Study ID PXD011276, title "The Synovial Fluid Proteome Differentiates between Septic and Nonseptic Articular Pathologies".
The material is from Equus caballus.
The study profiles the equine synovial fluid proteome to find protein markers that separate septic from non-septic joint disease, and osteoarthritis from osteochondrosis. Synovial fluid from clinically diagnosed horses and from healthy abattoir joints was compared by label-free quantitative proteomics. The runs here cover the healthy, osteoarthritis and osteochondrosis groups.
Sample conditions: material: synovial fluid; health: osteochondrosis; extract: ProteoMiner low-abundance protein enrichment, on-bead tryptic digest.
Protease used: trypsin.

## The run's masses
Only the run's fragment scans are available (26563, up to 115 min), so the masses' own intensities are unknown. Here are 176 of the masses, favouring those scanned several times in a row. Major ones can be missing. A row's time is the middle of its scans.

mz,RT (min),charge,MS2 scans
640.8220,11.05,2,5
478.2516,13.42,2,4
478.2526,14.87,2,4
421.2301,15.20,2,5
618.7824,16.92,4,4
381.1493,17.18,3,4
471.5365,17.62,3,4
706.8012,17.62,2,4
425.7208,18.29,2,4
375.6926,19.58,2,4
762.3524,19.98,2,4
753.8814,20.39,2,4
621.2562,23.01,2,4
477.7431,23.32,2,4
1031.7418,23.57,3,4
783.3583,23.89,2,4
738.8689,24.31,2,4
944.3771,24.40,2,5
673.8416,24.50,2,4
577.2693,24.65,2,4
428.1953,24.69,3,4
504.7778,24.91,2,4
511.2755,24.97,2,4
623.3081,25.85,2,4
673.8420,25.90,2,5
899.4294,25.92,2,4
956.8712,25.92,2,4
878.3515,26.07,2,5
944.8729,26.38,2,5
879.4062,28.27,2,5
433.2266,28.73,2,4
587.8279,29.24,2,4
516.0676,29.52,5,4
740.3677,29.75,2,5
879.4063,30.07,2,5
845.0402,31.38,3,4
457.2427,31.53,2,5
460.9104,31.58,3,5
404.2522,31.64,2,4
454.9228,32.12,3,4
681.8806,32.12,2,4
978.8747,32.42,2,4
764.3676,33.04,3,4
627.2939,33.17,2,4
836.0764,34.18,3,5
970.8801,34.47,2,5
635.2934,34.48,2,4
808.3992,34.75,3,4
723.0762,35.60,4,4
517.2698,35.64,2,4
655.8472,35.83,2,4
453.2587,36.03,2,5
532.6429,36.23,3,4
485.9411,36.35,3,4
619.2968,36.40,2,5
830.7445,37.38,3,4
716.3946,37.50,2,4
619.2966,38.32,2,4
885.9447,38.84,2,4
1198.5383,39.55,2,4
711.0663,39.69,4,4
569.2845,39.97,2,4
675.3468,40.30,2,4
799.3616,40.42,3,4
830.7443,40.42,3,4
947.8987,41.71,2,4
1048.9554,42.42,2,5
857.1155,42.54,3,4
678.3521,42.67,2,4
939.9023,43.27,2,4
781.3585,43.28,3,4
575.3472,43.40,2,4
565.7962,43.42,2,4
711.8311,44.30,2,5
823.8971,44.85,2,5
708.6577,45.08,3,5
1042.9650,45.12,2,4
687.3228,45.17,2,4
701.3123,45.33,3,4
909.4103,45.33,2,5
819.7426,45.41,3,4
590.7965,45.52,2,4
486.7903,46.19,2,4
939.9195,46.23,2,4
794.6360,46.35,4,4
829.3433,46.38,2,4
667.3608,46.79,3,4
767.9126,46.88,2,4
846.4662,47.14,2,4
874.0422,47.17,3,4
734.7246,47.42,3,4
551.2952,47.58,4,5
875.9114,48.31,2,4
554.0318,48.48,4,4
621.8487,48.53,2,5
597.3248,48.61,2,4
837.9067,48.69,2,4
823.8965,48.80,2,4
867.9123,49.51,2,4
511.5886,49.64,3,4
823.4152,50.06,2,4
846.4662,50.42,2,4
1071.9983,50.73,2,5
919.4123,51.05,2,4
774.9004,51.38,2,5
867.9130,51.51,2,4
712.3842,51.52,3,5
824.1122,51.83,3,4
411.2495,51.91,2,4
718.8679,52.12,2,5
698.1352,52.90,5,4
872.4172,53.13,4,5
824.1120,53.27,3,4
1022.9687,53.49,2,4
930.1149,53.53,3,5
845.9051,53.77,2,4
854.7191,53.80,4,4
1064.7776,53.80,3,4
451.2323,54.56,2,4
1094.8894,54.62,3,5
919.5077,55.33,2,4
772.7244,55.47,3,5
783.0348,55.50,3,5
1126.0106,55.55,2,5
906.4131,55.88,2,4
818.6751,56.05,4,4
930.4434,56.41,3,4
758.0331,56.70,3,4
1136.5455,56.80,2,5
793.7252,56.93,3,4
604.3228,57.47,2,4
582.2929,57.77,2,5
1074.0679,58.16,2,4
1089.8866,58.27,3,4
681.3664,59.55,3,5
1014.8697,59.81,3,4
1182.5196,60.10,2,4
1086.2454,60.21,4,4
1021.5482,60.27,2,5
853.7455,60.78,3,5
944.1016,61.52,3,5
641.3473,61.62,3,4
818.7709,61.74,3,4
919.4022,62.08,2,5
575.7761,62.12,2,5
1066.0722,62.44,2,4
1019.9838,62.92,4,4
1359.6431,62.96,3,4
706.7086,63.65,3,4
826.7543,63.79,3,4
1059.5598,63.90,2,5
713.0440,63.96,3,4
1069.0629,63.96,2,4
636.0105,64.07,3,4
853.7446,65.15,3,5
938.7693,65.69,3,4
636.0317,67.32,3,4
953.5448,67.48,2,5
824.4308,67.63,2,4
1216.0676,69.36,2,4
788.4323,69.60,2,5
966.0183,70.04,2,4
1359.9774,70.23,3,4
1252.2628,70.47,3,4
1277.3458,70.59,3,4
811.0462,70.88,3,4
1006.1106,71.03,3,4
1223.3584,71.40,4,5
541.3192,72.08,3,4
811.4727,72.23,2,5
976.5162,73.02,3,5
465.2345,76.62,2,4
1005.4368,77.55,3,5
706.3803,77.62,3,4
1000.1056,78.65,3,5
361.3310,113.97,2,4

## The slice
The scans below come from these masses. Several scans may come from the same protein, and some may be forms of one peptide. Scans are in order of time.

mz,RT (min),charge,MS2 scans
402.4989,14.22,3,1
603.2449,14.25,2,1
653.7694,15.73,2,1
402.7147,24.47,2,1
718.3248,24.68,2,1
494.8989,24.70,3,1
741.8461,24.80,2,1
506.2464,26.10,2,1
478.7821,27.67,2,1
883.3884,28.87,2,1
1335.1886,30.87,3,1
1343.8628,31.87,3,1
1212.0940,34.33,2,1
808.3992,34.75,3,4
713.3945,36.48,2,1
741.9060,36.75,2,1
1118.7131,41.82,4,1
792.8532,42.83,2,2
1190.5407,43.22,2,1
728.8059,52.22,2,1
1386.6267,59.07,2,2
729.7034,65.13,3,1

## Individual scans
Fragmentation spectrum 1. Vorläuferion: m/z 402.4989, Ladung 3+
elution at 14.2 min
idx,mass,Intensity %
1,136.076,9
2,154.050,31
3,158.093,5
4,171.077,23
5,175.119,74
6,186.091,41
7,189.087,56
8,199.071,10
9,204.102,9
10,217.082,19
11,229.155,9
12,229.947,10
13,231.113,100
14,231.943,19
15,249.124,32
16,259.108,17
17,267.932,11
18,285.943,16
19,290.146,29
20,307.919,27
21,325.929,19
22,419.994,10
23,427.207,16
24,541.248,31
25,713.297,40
Putative IDs: {"EFSEGDNHDR": 0.99}
Protein: Clusterin (CLU, Q29482)
Fragment assignments: 175.119 y1; 713.297 y6; 249.124 a2; 541.248 y4; 290.146 y2; 259.108 b2-H2O; 427.207 y3; 158.093 y1-NH3

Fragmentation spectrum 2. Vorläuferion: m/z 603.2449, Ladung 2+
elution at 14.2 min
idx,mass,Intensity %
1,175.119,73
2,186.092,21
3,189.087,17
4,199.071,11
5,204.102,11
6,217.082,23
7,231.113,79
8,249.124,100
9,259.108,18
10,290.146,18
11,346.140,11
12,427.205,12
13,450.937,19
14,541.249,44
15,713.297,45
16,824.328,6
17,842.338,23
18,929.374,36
The same neutral mass as scan 1, at another charge and at about the same time. The peaks in common include that scan's y1, y2, y3, y4 and y6.
Putative IDs: {"EFSEGDNHDR": 0.99}
Protein: Clusterin (CLU, Q29482)
Fragment assignments: 249.124 a2; 175.119 y1; 713.297 y6; 541.249 y4; 929.374 y8; 842.338 y7; 217.082 int SE; 290.146 y2; 259.108 b2-H2O; 189.087 int SE-CO; 427.205 y3; 199.071 int SE-H2O; 346.140 b3-H2O; 824.328 y7-H2O

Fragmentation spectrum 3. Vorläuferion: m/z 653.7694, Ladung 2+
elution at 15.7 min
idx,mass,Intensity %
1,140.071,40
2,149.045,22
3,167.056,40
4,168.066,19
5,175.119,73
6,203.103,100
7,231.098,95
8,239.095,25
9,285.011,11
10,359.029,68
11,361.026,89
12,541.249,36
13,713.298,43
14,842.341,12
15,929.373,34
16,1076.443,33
Against scan 2, this peptide measures about 101.05 Da heavier. The peaks in common include that scan's y1, y4, y6, y7 and y8.
Putative IDs: {"TEFSEGDNHDR": 0.99}
Protein: Clusterin (CLU, Q29482)
Fragment assignments: 203.103 a2; 231.098 b2; 175.119 y1; 713.298 y6; 541.249 y4; 929.373 y8; 1076.443 y9; 842.341 y7

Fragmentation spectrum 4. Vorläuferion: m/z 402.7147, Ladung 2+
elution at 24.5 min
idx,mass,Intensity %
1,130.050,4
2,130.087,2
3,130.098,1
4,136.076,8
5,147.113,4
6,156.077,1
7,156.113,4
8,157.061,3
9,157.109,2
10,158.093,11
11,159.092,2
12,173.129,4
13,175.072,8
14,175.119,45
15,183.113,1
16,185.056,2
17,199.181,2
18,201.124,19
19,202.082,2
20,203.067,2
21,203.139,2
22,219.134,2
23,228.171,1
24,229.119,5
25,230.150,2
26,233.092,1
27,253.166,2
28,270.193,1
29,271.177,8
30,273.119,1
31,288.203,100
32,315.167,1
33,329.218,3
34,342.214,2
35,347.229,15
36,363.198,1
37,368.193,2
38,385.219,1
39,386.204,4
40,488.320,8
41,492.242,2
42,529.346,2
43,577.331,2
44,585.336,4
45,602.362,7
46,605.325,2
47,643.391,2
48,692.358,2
Putative IDs: {"DSNSLIR": 0.90}
Protein: Fibrinogen alpha chain (FGA, A0A3Q2HTG2)
Fragment assignments: 288.203 y2; 175.119 y1; 201.124 int SL; 158.093 y1-NH3; 175.072 a2; 271.177 y2-NH3; 488.320 y4; 602.362 y5; 173.129 int SL-CO; 585.336 y5-NH3; 203.067 b2; 157.109 y1-H2O; 202.082 int SN; 185.056 b2-H2O; 270.193 y2-H2O; 183.113 int SL-H2O; 315.167 int NSL

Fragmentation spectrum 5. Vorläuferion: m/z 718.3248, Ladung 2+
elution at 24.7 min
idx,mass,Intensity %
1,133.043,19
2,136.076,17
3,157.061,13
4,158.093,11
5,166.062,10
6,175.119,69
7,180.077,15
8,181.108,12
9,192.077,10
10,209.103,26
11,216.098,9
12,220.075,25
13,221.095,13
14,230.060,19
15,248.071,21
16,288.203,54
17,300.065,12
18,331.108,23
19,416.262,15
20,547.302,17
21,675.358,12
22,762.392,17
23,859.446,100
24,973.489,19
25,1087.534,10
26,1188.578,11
Putative IDs: {"C[Carbamidomethyl]STNNPSQMQLR": 0.99}
Protein: Clusterin (CLU, Q29482)
Fragment assignments: 859.446 y7; 175.119 y1; 288.203 y2; 220.075 a2; 331.108 b3-H2O; 248.071 b2; 133.043 a1; 230.060 b2-H2O; 973.489 y8; 762.392 y6; 547.302 y4; 416.262 y3; 675.358 y5; 158.093 y1-NH3; 1188.578 y10; 1087.534 y9; 216.098 int TN

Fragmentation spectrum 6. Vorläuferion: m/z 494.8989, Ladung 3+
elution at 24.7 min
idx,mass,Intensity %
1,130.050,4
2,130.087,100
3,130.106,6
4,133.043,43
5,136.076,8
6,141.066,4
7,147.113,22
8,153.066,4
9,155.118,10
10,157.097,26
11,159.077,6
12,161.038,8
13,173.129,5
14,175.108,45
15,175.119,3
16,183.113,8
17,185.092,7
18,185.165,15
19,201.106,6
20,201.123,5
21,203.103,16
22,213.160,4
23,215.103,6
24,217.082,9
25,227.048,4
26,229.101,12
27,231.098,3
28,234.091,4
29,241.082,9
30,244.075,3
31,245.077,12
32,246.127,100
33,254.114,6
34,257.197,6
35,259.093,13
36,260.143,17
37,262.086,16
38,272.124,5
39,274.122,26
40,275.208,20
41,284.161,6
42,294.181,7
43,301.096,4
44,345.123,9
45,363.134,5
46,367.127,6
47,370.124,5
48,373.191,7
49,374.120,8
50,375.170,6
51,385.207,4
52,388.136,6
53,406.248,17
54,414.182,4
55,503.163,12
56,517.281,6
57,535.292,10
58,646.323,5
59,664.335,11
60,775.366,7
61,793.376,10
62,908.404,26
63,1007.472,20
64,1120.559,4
Putative IDs: {"TTC[Carbamidomethyl]LVDEEEMKK": 0.99}
Protein: Inter-alpha-trypsin inhibitor heavy chain H1 (ITIH1, A0A9L0S1S1)
Fragment assignments: 246.127 int C[Carbamidomethyl]L-CO; 130.087 y1-NH3; 175.108 a2; 133.043 Imm-C(cam); 908.404 y7; 274.122 int C[Carbamidomethyl]L; 147.113 y1; 1007.472 y8; 275.208 y2; 260.143 int MK; 406.248 y3; 203.103 b2; 262.086 int TC[Carbamidomethyl]; 185.165 int LV-CO; 259.093 int EE; 503.163 int DEEE; 245.077 int DE; 664.335 y5; 535.292 y4; 793.376 y6; 241.082 int EE-H2O; 217.082 int DE-CO; 345.123 b3-H2O; 374.120 int DEE; 185.092 b2-H2O; 373.191 int C[Carbamidomethyl]LV; 775.366 y6-H2O; 375.170 int TC[Carbamidomethyl]L; 257.197 y2-H2O; 517.281 y4-H2O; 215.103 int VD; 388.136 int EEE; 363.134 b3; 370.124 int EEE-H2O; 646.323 y5-H2O; 1120.559 y9; 234.091 int TC[Carbamidomethyl]-CO; 213.160 int LV; 244.075 int TC[Carbamidomethyl]-H2O; 231.098 int EE-CO

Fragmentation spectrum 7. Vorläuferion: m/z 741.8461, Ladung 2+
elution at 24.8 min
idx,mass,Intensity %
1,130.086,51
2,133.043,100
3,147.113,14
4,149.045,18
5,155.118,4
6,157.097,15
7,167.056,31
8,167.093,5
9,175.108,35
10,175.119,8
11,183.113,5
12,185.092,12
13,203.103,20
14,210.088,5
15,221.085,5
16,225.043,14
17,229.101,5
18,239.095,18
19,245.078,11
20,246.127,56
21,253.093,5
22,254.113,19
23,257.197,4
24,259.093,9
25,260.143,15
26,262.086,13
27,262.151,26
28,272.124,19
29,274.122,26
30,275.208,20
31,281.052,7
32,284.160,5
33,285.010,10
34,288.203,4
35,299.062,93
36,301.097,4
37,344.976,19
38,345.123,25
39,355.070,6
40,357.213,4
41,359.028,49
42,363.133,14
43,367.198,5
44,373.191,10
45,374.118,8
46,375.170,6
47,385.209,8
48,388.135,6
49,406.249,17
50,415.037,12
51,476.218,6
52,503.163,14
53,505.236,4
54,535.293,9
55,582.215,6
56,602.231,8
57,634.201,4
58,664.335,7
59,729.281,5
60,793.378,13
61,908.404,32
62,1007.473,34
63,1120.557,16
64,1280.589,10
The same neutral mass as scan 6, at another charge and at about the same time. Recurring here: that scan's y2, y3, y4, y5, y6, y7, y8 and y9.
Putative IDs: {"TTC[Carbamidomethyl]LVDEEEMKK": 0.99}
Protein: Inter-alpha-trypsin inhibitor heavy chain H1 (ITIH1, A0A9L0S1S1)
Fragment assignments: 133.043 Imm-C(cam); 130.086 y1-NH3; 175.108 a2; 1007.473 y8; 908.404 y7; 345.123 b3-H2O; 203.103 b2; 275.208 y2; 406.249 y3; 1120.557 y9; 503.163 int DEEE; 147.113 y1; 363.133 b3; 793.378 y6; 185.092 b2-H2O; 373.191 int C[Carbamidomethyl]LV; 1280.589 y10; 535.293 y4; 374.118 int DEE; 664.335 y5; 476.218 b4; 375.170 int TC[Carbamidomethyl]L; 388.135 int EEE; 257.197 y2-H2O

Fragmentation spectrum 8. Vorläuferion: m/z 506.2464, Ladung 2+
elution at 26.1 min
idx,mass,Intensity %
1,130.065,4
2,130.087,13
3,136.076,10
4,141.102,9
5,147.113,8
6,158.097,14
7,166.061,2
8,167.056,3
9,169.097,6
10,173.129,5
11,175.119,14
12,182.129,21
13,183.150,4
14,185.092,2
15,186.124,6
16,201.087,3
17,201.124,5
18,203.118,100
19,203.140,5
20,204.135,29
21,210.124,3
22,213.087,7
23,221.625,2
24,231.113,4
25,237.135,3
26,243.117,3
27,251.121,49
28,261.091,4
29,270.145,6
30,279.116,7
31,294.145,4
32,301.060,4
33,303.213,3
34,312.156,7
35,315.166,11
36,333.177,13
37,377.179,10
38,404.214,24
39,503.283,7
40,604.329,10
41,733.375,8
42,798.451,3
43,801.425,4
Putative IDs: {"FMETVAE[Carbamidomethyl]K": 0.55, "FMETVAEK[Carbamidomethyl]": 0.20}
Positional isomers that this scan does not fully resolve.
Protein: Clusterin (CLU, Q29482), if the peptide is right
Fragment assignments, taking the likeliest candidate: 251.121 a2; 404.214 y3; 130.087 y1-NH3; 333.177 y2; 315.166 y2-H2O; 604.329 y5; 147.113 y1; 733.375 y6; 279.116 b2; 503.283 y4

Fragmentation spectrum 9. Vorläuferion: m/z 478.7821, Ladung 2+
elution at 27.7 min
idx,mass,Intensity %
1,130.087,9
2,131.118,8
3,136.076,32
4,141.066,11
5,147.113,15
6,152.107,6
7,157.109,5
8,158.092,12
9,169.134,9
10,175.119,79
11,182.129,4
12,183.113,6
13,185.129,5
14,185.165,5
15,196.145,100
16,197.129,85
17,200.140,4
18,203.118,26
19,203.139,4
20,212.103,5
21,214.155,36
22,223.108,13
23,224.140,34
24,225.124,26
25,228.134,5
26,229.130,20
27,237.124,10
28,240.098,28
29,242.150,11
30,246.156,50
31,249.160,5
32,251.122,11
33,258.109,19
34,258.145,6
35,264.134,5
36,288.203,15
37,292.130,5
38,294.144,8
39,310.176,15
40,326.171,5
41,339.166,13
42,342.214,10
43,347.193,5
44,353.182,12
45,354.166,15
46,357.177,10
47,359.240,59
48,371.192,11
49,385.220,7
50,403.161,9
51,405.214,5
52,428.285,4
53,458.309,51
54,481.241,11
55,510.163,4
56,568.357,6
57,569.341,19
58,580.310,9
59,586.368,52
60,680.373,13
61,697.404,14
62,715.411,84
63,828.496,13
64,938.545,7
Putative IDs: {"QLEQVIAR": 0.99}
Protein: Fibrinogen alpha chain (FGA, A0A3Q2HTG2)
Fragment assignments: 715.411 y6; 175.119 y1; 359.240 y3; 586.368 y5; 458.309 y4; 246.156 y2; 214.155 a2; 224.140 b2-H2O; 240.098 int EQ-H2O; 225.124 b2-NH3; 229.130 y2-NH3; 569.341 y5-NH3; 258.109 int EQ; 354.166 b3-NH3; 697.404 y6-H2O; 828.496 y7; 339.166 int EQV-H2O; 158.092 y1-NH3; 353.182 b3-H2O; 481.241 b4-H2O; 371.192 b3; 242.150 b2; 342.214 y3-NH3; 357.177 int EQV; 580.310 b5-H2O; 228.134 int QV; 185.129 int IA; 157.109 y1-H2O; 200.140 int QV-CO

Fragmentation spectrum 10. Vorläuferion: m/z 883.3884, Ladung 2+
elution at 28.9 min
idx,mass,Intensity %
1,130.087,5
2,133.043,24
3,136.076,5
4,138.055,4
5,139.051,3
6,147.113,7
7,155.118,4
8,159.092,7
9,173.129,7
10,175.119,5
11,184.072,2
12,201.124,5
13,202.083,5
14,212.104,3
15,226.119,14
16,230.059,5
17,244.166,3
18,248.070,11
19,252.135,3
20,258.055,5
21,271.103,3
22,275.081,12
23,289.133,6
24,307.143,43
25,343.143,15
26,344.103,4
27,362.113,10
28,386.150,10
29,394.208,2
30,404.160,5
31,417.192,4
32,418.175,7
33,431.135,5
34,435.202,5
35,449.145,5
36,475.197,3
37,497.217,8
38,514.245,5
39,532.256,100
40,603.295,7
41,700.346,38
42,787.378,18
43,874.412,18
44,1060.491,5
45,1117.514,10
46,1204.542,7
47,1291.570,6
Putative IDs: {"LSC[Carbamidomethyl]NSSGWSSPAPQC[Carbamidomethyl]K": 0.99}
Protein: Complement component 4 binding protein alpha (C4BPA, A0A3Q2HVB6)
Fragment assignments: 532.256 y4; 307.143 y2; 700.346 y6; 133.043 Imm-C(cam); 787.378 y7; 874.412 y8; 343.143 b3-H2O; 226.119 int PQ; 275.081 int C[Carbamidomethyl]N; 248.070 int SC[Carbamidomethyl]; 362.113 int SC[Carbamidomethyl]N; 386.150 int PQC[Carbamidomethyl]; 1117.514 y10; 418.175 y3-NH3; 173.129 a2; 147.113 y1; 159.092 Imm-W; 1204.542 y11; 603.295 y5; 1291.570 y12; 289.133 y2-H2O; 1060.491 y9; 201.124 b2; 449.145 int SC[Carbamidomethyl]NS; 130.087 y1-NH3; 514.245 y4-H2O; 230.059 int SC[Carbamidomethyl]-H2O; 202.083 int NS; 435.202 y3; 417.192 y3-H2O; 344.103 int SC[Carbamidomethyl]N-H2O; 475.197 b4; 184.072 int NS-H2O; 394.208 int PAPQ

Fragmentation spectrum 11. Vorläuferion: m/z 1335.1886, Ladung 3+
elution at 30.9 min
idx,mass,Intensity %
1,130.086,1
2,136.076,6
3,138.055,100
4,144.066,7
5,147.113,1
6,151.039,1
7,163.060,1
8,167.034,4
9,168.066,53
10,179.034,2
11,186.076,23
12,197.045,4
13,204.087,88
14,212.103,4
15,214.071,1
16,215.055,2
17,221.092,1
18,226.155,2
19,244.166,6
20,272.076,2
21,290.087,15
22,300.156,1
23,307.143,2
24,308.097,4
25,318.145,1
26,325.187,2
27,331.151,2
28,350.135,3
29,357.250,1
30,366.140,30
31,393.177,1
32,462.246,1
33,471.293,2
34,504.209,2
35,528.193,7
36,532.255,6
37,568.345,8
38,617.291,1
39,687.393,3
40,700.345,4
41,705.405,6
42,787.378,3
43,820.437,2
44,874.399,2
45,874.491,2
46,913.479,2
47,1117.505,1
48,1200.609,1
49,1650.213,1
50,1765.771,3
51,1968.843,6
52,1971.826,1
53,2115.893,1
Putative IDs: {"LSC[Carbamidomethyl]N[Glycan:HexNAc4Hex5NeuGc2]SSGWSSPAPQC[Carbamidomethyl]K with an M+1 precursor": 0.90}
Protein: Complement component 4 binding protein alpha (C4BPA, A0A3Q2HVB6)
Fragment assignments: 138.055 HexNAc fragment; 204.087 HexNAc; 168.066 HexNAc-2H2O; 366.140 HexHexNAc; 186.076 HexNAc-H2O; 290.087 NeuGc-H2O; 144.066 HexNAc fragment; 528.193 Hex2HexNAc; 532.255 y4; 1968.843 Y1; 700.345 y6; 308.097 NeuGc; 1765.771 Y0; 787.378 y7; 307.143 y2; 147.113 y1; 130.086 y1-NH3; 1117.505 y10

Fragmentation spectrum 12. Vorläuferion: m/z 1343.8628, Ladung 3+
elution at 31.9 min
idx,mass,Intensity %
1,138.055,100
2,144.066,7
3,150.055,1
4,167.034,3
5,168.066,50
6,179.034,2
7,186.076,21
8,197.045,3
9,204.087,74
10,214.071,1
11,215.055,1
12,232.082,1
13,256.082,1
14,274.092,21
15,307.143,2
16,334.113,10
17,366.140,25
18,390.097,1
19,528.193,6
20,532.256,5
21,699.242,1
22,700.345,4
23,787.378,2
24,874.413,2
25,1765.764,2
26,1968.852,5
Putative IDs: {"LSC[Carbamidomethyl]NSSGWSSPAPQC[Carbamidomethyl]K with an N-glycan of about 2264 Da, composition not settled": 0.90}
Protein: Complement component 4 binding protein alpha (C4BPA, A0A3Q2HVB6)
Fragment assignments: 138.055 HexNAc fragment; 204.087 HexNAc; 168.066 HexNAc-2H2O; 366.140 HexHexNAc; 186.076 HexNAc-H2O; 144.066 HexNAc fragment; 528.193 Hex2HexNAc; 532.256 y4; 1968.852 Y1; 700.345 y6; 1765.764 Y0; 787.378 y7; 874.413 y8; 307.143 y2

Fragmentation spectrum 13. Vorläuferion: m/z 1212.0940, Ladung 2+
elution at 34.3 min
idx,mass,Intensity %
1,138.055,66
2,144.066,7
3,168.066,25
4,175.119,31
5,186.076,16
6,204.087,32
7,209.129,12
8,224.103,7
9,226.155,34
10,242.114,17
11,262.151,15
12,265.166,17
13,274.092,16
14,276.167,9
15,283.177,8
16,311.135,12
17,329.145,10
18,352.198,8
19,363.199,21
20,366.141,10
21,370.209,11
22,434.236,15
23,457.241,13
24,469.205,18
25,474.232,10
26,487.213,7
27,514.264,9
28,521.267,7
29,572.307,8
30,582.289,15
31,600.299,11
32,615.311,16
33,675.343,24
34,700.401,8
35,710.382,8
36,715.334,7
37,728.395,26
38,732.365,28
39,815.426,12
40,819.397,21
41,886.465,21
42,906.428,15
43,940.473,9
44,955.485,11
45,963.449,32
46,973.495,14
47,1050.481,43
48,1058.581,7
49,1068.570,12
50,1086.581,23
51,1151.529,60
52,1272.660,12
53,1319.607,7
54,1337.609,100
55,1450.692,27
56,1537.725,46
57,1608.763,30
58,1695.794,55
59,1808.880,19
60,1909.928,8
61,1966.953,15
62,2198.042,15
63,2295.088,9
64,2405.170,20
Putative IDs: {"KPGSSGTLSASIWTSGSSGPGSASTR": 0.99}
Protein: Fibrinogen alpha chain (FGA, A0A3Q2HTG2)
Fragment assignments: 1337.609 y14; 1151.529 y13; 1695.794 y18; 1537.725 y16; 1050.481 y12; 226.155 b2; 963.449 y11; 175.119 y1; 1608.763 y17; 732.365 y8; 1450.692 y15; 728.395 b8; 675.343 y7; 1086.581 b12; 819.397 y9; 363.199 y3; 886.465 b10; 1808.880 y19; 265.166 b3-H2O; 242.114 int PGS; 615.311 b7; 434.236 y4; 1966.953 y21; 2198.042 y24; 906.428 y10; 973.495 b11; 457.241 b5; 209.129 b2-NH3; 815.426 b9; 1068.570 b12-H2O; 1272.660 b13; 370.209 b4; 955.485 b11-H2O; 329.145 int PGSS; 2295.088 y25; 276.167 y2; 514.264 b6; 710.382 b8-H2O; 1909.928 y20; 283.177 b3; 700.401 a8; 352.198 b4-H2O; 715.334 y8-NH3; 487.213 int PGSSGT; 224.103 int PGS-H2O; 1319.607 y14-H2O; 521.267 y5; 1058.581 a12

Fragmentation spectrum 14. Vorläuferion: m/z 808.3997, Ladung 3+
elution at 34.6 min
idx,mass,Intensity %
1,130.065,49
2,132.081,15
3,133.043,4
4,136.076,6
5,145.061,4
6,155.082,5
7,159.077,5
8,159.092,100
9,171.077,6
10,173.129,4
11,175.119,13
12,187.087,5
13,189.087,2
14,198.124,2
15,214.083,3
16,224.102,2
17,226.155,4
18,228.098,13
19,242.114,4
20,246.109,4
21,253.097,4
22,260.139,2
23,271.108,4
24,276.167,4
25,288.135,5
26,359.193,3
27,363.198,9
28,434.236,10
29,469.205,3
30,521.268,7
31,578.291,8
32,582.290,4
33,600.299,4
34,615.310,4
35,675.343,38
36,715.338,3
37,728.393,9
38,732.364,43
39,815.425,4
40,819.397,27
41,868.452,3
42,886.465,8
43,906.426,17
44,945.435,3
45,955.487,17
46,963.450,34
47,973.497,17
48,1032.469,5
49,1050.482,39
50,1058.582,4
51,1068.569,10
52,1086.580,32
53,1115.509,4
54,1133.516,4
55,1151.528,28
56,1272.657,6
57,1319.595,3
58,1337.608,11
Same neutral mass as scan 13, in a different charge state and at about the same time. The peaks in common include scan 13's y7, y8, y9, y10, y11, y12, y13 and y14.
Putative IDs: {"KPGSSGTLSASIWTSGSSGPGSASTR": 0.99}
Protein: Fibrinogen alpha chain (FGA, A0A3Q2HTG2)
Fragment assignments: 159.092 Imm-W; 732.364 y8; 1050.482 y12; 675.343 y7; 963.450 y11; 1086.580 b12; 1151.528 y13; 819.397 y9; 955.487 b11-H2O; 906.426 y10; 973.497 b11; 175.119 y1; 228.098 int SGT-H2O; 1337.608 y14; 1068.569 b12-H2O; 434.236 y4; 728.393 b8; 363.198 y3; 578.291 y6; 886.465 b10; 521.268 y5; 171.077 int TS-H2O; 1272.657 b13; 288.135 int WT; 159.077 int GT; 155.082 int PG; 1032.469 y12-H2O; 1133.516 y13-H2O; 615.310 b7; 276.167 y2; 242.114 int PGS; 246.109 int SGT; 226.155 b2; 145.061 int GS; 1058.582 a12; 815.425 b9; 945.435 y11-H2O; 715.338 y8-NH3; 868.452 b10-H2O; 1319.595 y14-H2O; 359.193 int SGTL; 260.139 int WT-CO; 224.102 int PGS-H2O; 189.087 int TS

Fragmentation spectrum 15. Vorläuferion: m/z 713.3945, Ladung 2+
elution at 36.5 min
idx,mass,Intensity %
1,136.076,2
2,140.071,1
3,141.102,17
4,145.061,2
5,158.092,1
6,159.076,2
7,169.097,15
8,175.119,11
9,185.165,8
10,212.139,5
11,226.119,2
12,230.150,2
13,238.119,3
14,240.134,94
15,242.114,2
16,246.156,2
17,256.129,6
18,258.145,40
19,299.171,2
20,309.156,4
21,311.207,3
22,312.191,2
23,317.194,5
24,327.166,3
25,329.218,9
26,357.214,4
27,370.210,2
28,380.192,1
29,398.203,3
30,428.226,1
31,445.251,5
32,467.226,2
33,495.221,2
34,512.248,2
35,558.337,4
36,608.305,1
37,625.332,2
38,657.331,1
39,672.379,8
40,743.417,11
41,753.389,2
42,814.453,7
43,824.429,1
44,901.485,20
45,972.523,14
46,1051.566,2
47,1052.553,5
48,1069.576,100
Putative IDs: {"GSLVPASAANLQAAR": 0.99}
Protein: Inter-alpha-trypsin inhibitor heavy chain H1 (ITIH1, A0A9L0S1S1)
Fragment assignments: 1069.576 y11; 240.134 b3-H2O; 258.145 b3; 901.485 y9; 141.102 int PA-CO; 169.097 int PA; 972.523 y10; 743.417 y7; 175.119 y1; 329.218 a4; 672.379 y6; 814.453 y8; 256.129 int PAS; 445.251 y4; 1052.553 y11-NH3; 317.194 y3; 558.337 y5; 357.214 b4; 327.166 int PASA; 398.203 int PASAA; 238.119 int PAS-H2O; 370.210 int AANL; 230.150 a3; 512.248 int PASAAN; 1051.566 y11-H2O; 145.061 b2; 246.156 y2; 159.076 int AS; 299.171 int ANL; 158.092 y1-NH3; 428.226 y4-NH3

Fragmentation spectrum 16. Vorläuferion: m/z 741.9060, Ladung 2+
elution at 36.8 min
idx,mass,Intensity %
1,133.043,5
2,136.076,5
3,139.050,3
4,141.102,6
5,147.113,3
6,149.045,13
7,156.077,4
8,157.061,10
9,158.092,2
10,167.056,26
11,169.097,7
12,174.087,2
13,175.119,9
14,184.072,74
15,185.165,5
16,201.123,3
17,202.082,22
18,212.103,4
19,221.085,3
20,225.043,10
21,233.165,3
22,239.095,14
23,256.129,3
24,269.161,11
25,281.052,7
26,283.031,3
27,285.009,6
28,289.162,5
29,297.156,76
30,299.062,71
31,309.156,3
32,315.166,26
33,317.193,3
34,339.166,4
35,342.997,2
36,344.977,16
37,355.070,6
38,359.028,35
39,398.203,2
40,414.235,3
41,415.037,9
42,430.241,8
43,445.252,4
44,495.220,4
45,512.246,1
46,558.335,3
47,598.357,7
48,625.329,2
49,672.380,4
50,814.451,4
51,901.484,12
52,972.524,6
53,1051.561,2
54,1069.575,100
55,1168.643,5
Against scan 15, the neutral mass is about 57.02 Da heavier. Shared peaks include that scan's y3, y4, y5, y6, y8, y9, y10 and y11. Moved by the same mass: that scan's b2 to 202.082, b3 to 315.166, b4 to 414.235.
Putative IDs: {"[Carbamidomethyl]-GSLVPASAANLQAAR": 0.70}
Protein: Inter-alpha-trypsin inhibitor heavy chain H1 (ITIH1, A0A9L0S1S1), if the peptide is right
Fragment assignments: 1069.575 y11; 297.156 b3-H2O; 184.072 b2-H2O; 315.166 b3; 202.082 b2; 901.484 y9; 175.119 y1; 169.097 int PA; 972.524 y10; 141.102 int PA-CO; 1168.643 y12; 672.380 y6; 445.252 y4; 814.451 y8; 256.129 int PAS; 558.335 y5; 414.235 b4; 317.193 y3; 201.123 int SL; 398.203 int PASAA; 158.092 y1-NH3; 1051.561 y11-H2O; 174.087 a2; 512.246 int PASAAN

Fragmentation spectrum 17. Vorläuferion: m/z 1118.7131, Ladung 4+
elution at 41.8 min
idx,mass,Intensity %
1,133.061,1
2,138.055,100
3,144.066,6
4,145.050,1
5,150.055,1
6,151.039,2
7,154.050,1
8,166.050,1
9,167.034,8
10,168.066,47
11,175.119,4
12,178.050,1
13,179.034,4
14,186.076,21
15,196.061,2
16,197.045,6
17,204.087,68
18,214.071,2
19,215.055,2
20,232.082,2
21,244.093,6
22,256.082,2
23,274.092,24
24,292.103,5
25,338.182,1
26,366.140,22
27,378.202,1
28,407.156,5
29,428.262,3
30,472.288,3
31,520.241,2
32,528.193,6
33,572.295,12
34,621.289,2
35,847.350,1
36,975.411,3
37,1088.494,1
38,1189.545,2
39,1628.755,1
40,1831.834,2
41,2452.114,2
Putative IDs: no confident match

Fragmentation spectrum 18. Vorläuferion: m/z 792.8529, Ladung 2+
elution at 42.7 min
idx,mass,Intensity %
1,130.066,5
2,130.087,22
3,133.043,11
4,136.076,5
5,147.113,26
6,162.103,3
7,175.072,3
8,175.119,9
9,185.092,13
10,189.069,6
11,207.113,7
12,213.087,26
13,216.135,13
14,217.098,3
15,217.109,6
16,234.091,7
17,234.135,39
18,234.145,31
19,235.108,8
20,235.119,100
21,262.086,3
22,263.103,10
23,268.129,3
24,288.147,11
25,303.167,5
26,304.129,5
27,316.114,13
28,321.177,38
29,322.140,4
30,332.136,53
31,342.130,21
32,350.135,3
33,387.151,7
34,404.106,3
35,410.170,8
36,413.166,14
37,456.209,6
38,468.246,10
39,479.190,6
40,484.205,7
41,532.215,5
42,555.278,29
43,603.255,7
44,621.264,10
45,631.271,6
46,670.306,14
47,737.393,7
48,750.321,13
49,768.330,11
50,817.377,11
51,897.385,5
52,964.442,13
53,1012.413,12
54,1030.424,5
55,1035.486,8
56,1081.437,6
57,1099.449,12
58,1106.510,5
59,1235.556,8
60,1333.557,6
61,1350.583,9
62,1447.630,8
Putative IDs: {"HPDEAAFFDSFSSK": 0.99}
Protein: Fibrinogen alpha chain (FGA, A0A3Q2HTG2)
Fragment assignments: 235.119 b2; 332.136 b3-H2O; 321.177 y3; 234.145 y2; 555.278 y5; 213.087 int PD; 147.113 y1; 130.087 y1-NH3; 342.130 int PDE; 670.306 y6; 413.166 int PDEA; 185.092 int PD-CO; 216.135 y2-H2O; 964.442 y8; 316.114 int DEA; 750.321 b7-H2O; 1099.449 b10-H2O; 1012.413 b9-H2O; 768.330 b7; 817.377 y7; 468.246 y4; 263.103 int FD; 621.264 b6; 1350.583 y12; 1035.486 y9; 1235.556 y11; 410.170 int FFD; 235.108 int SF; 1447.630 y13; 603.255 b6-H2O; 387.151 int DEAA; 207.113 int SF-CO; 484.205 int PDEAA; 217.109 b2-H2O; 479.190 b4; 1333.557 b12-H2O; 631.271 int PDEAAF; 1106.510 y10; 897.385 b8-H2O; 304.129 int SFS-H2O; 1030.424 b9; 303.167 y3-H2O; 532.215 b5-H2O; 322.140 int SFS; 217.098 int SF-H2O; 175.072 int SS; 350.135 int FDS

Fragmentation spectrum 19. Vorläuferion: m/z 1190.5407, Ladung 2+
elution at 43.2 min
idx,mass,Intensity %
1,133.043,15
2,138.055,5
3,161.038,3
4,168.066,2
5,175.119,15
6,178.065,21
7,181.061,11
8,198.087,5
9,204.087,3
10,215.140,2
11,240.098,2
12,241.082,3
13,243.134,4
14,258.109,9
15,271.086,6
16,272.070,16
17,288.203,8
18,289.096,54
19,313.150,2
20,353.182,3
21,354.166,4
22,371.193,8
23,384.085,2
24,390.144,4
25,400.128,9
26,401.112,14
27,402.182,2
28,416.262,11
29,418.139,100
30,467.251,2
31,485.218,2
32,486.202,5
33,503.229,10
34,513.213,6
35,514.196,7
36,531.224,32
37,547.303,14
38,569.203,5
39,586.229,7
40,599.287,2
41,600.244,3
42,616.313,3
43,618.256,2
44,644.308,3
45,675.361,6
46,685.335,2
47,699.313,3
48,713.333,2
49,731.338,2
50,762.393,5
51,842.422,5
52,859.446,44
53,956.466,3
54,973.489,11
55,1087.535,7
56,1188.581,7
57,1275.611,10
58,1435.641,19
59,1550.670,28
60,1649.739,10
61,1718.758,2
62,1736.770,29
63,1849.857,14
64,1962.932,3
Relative to scan 5, this peptide measures about 944.43 Da heavier. Recurring here: scan 5's y3, y4, y5, y6, y7, y8, y9 and y10.
Putative IDs: {"C[Carbamidomethyl]QEILSVDC[Carbamidomethyl]STNNPSQMQLR": 0.99}
Protein: Clusterin (CLU, Q29482)
Fragment assignments: 418.139 b3; 289.096 b2; 859.446 y7; 531.224 b4; 1736.770 y15; 1550.670 y13; 1435.641 y12; 272.070 b2-NH3; 133.043 a1; 175.119 y1; 547.303 y4; 401.112 b3-NH3; 1849.857 y16; 973.489 y8; 416.262 y3; 1275.611 y11; 1649.739 y14; 503.229 a4; 258.109 int QE; 400.128 b3-H2O; 288.203 y2; 371.193 int QEI; 514.196 b4-NH3; 1188.581 y10; 1087.535 y9; 513.213 b4-H2O; 675.361 y5; 271.086 b2-H2O; 842.422 y7-NH3; 762.393 y6; 243.134 int EI; 390.144 a3; 644.308 b5; 353.182 int QEI-H2O; 1962.932 y17; 616.313 a5; 956.466 y8-NH3; 215.140 int EI-CO; 713.333 b6-H2O; 1718.758 y15-H2O; 731.338 b6; 685.335 int PSQMQL; 313.150 int PSQ; 240.098 int QE-H2O

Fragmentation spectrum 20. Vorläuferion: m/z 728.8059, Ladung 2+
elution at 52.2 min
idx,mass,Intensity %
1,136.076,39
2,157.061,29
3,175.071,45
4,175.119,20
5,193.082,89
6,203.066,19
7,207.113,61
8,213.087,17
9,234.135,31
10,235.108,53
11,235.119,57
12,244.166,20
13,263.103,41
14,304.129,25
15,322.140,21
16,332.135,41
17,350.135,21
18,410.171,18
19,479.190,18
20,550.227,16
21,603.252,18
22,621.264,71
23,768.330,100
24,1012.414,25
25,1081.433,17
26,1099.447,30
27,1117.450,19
Against scan 18, the neutral mass is about 128.09 Da lighter. Shared peaks include that scan's b2, b4, b6 and b7. Shifted by that mass: that scan's y3 to 193.082 (y2 here).
Putative IDs: {"HPDEAAFFDSFSS": 0.99}
Protein: Fibrinogen alpha chain (FGA, A0A3Q2HTG2)
Fragment assignments: 768.330 b7; 193.082 y2; 621.264 b6; 207.113 int SF-CO; 235.119 b2; 235.108 int SF; 175.071 y2-H2O; 332.135 b3-H2O; 263.103 int FD; 1099.447 b10-H2O; 1012.414 b9-H2O; 350.135 int FDS; 322.140 y3-H2O; 203.066 int DS; 1117.450 b10; 603.252 b6-H2O; 479.190 b4; 410.171 int FFD; 213.087 int PD; 550.227 b5

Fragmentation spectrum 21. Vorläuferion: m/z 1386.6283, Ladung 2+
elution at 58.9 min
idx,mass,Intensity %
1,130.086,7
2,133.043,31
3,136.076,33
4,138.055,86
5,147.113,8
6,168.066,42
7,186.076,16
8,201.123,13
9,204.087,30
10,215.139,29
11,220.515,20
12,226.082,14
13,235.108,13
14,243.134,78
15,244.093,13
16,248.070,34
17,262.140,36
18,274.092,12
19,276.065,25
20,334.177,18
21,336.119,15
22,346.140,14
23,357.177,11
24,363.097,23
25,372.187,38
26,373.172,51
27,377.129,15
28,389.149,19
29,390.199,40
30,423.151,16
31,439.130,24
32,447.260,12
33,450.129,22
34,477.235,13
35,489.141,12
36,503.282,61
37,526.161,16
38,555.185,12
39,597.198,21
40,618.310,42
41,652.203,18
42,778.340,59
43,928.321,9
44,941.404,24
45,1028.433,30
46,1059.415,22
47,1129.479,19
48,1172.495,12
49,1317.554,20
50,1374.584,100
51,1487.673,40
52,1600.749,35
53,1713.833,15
Putative IDs: {"IEFSC[Carbamidomethyl]SDGYILIGSTTSYC[Carbamidomethyl]DIQDK": 0.99}
Protein: Complement component 4 binding protein alpha (C4BPA, A0A3Q2HVB6)
Fragment assignments: 1374.584 y12; 243.134 b2; 503.282 y4; 778.340 y6; 373.172 y3-NH3; 618.310 y5; 1487.673 y13; 390.199 b3; 372.187 b3-H2O; 262.140 y2; 1600.749 y14; 248.070 int SC[Carbamidomethyl]; 136.076 Imm-Y; 133.043 Imm-C(cam); 1028.433 y8; 215.139 a2; 276.065 int C[Carbamidomethyl]D; 439.130 int YC[Carbamidomethyl]D; 941.404 y7; 363.097 int C[Carbamidomethyl]SD; 450.129 int SC[Carbamidomethyl]SD; 1059.415 b9; 1317.554 y11; 389.149 int C[Carbamidomethyl]DI; 1129.479 y9; 334.177 int GYI; 526.161 int SYC[Carbamidomethyl]D; 423.151 int SDGY; 336.119 int DGY; 1713.833 y15; 235.108 int FS; 477.235 b4; 244.093 int QD; 1172.495 b10; 447.260 int GYIL; 357.177 int DIQ; 147.113 y1; 130.086 y1-NH3

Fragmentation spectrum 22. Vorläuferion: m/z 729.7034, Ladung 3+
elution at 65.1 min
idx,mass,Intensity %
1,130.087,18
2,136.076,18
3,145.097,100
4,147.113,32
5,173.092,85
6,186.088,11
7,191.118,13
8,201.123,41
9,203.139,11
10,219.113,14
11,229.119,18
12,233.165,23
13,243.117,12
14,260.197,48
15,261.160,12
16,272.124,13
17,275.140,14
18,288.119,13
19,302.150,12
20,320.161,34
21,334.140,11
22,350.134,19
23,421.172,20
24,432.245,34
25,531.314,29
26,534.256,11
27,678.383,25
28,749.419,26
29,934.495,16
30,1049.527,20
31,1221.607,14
Putative IDs: {"TAFISDFAITADGQAFVGDIK": 0.99}
Protein: Inter-alpha-trypsin inhibitor heavy chain H1 (ITIH1, A0A9L0S1S1)
Fragment assignments: 145.097 a2; 173.092 b2; 260.197 y2; 201.123 int IS; 320.161 b3; 432.245 y4; 147.113 y1; 531.314 y5; 749.419 y7; 678.383 y6; 233.165 int FI-CO; 421.172 int SDFA; 1049.527 y10; 350.134 int SDF; 229.119 int DI; 130.087 y1-NH3; 934.495 y9; 1221.607 y12; 219.113 int AF; 272.124 int VGD; 288.119 int TAD; 191.118 int AF-CO; 302.150 b3-H2O; 261.160 int FI; 186.088 int GQ; 334.140 int DFA

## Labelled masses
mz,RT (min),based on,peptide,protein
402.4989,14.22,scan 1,EFSEGDNHDR,CLU
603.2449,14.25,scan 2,EFSEGDNHDR,CLU
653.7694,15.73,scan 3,TEFSEGDNHDR,CLU
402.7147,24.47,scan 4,DSNSLIR,FGA
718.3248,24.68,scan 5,C[Carbamidomethyl]STNNPSQMQLR,CLU
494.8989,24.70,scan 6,TTC[Carbamidomethyl]LVDEEEMKK,ITIH1
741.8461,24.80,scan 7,TTC[Carbamidomethyl]LVDEEEMKK,ITIH1
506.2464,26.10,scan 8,FMETVAE[Carbamidomethyl]K (uncertain),"CLU, if the peptide is right"
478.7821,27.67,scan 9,QLEQVIAR,FGA
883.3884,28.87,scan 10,LSC[Carbamidomethyl]NSSGWSSPAPQC[Carbamidomethyl]K,C4BPA
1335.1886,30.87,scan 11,LSC[Carbamidomethyl]N[Glycan:HexNAc4Hex5NeuGc2]SSGWSSPAPQC[Carbamidomethyl]K with an M+1 precursor,C4BPA
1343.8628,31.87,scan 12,"LSC[Carbamidomethyl]NSSGWSSPAPQC[Carbamidomethyl]K, glycosylated (about 2264 Da of glycan, composition uncertain)",C4BPA
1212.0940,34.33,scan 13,KPGSSGTLSASIWTSGSSGPGSASTR,FGA
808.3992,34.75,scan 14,KPGSSGTLSASIWTSGSSGPGSASTR,FGA
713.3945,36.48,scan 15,GSLVPASAANLQAAR,ITIH1
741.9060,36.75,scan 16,[Carbamidomethyl]-GSLVPASAANLQAAR (uncertain),"ITIH1, if the peptide is right"
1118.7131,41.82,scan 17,unlabelled,-
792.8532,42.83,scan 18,HPDEAAFFDSFSSK,FGA
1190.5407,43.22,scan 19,C[Carbamidomethyl]QEILSVDC[Carbamidomethyl]STNNPSQMQLR,CLU
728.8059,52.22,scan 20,HPDEAAFFDSFSS,FGA
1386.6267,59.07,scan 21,IEFSC[Carbamidomethyl]SDGYILIGSTTSYC[Carbamidomethyl]DIQDK,C4BPA
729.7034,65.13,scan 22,TAFISDFAITADGQAFVGDIK,ITIH1

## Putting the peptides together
- Scans 1, 2, 3, 5 and 19: 4 peptides of Clusterin (CLU, Q29482). These scans cover residues 272-282 and 305-324 of its 449 residues. Scan 8 may belong here too.
- Scans 4, 9, 13, 14, 18 and 20: 5 peptides of Fibrinogen alpha chain (FGA, A0A3Q2HTG2). These scans cover residues 98-104, 200-207, 386-411 and 622-635 of its 733 residues.
- Scans 6, 7, 15 and 22: 3 peptides of Inter-alpha-trypsin inhibitor heavy chain H1 (ITIH1, A0A9L0S1S1). These scans cover residues 93-113, 341-355 and 537-548 of its 908 residues. Scan 16 may belong here too.
- Scans 10, 11, 12 and 21: 2 peptides of Complement component 4 binding protein alpha (C4BPA, A0A3Q2HVB6). These scans cover residues 253-276 and 583-598 of its 714 residues.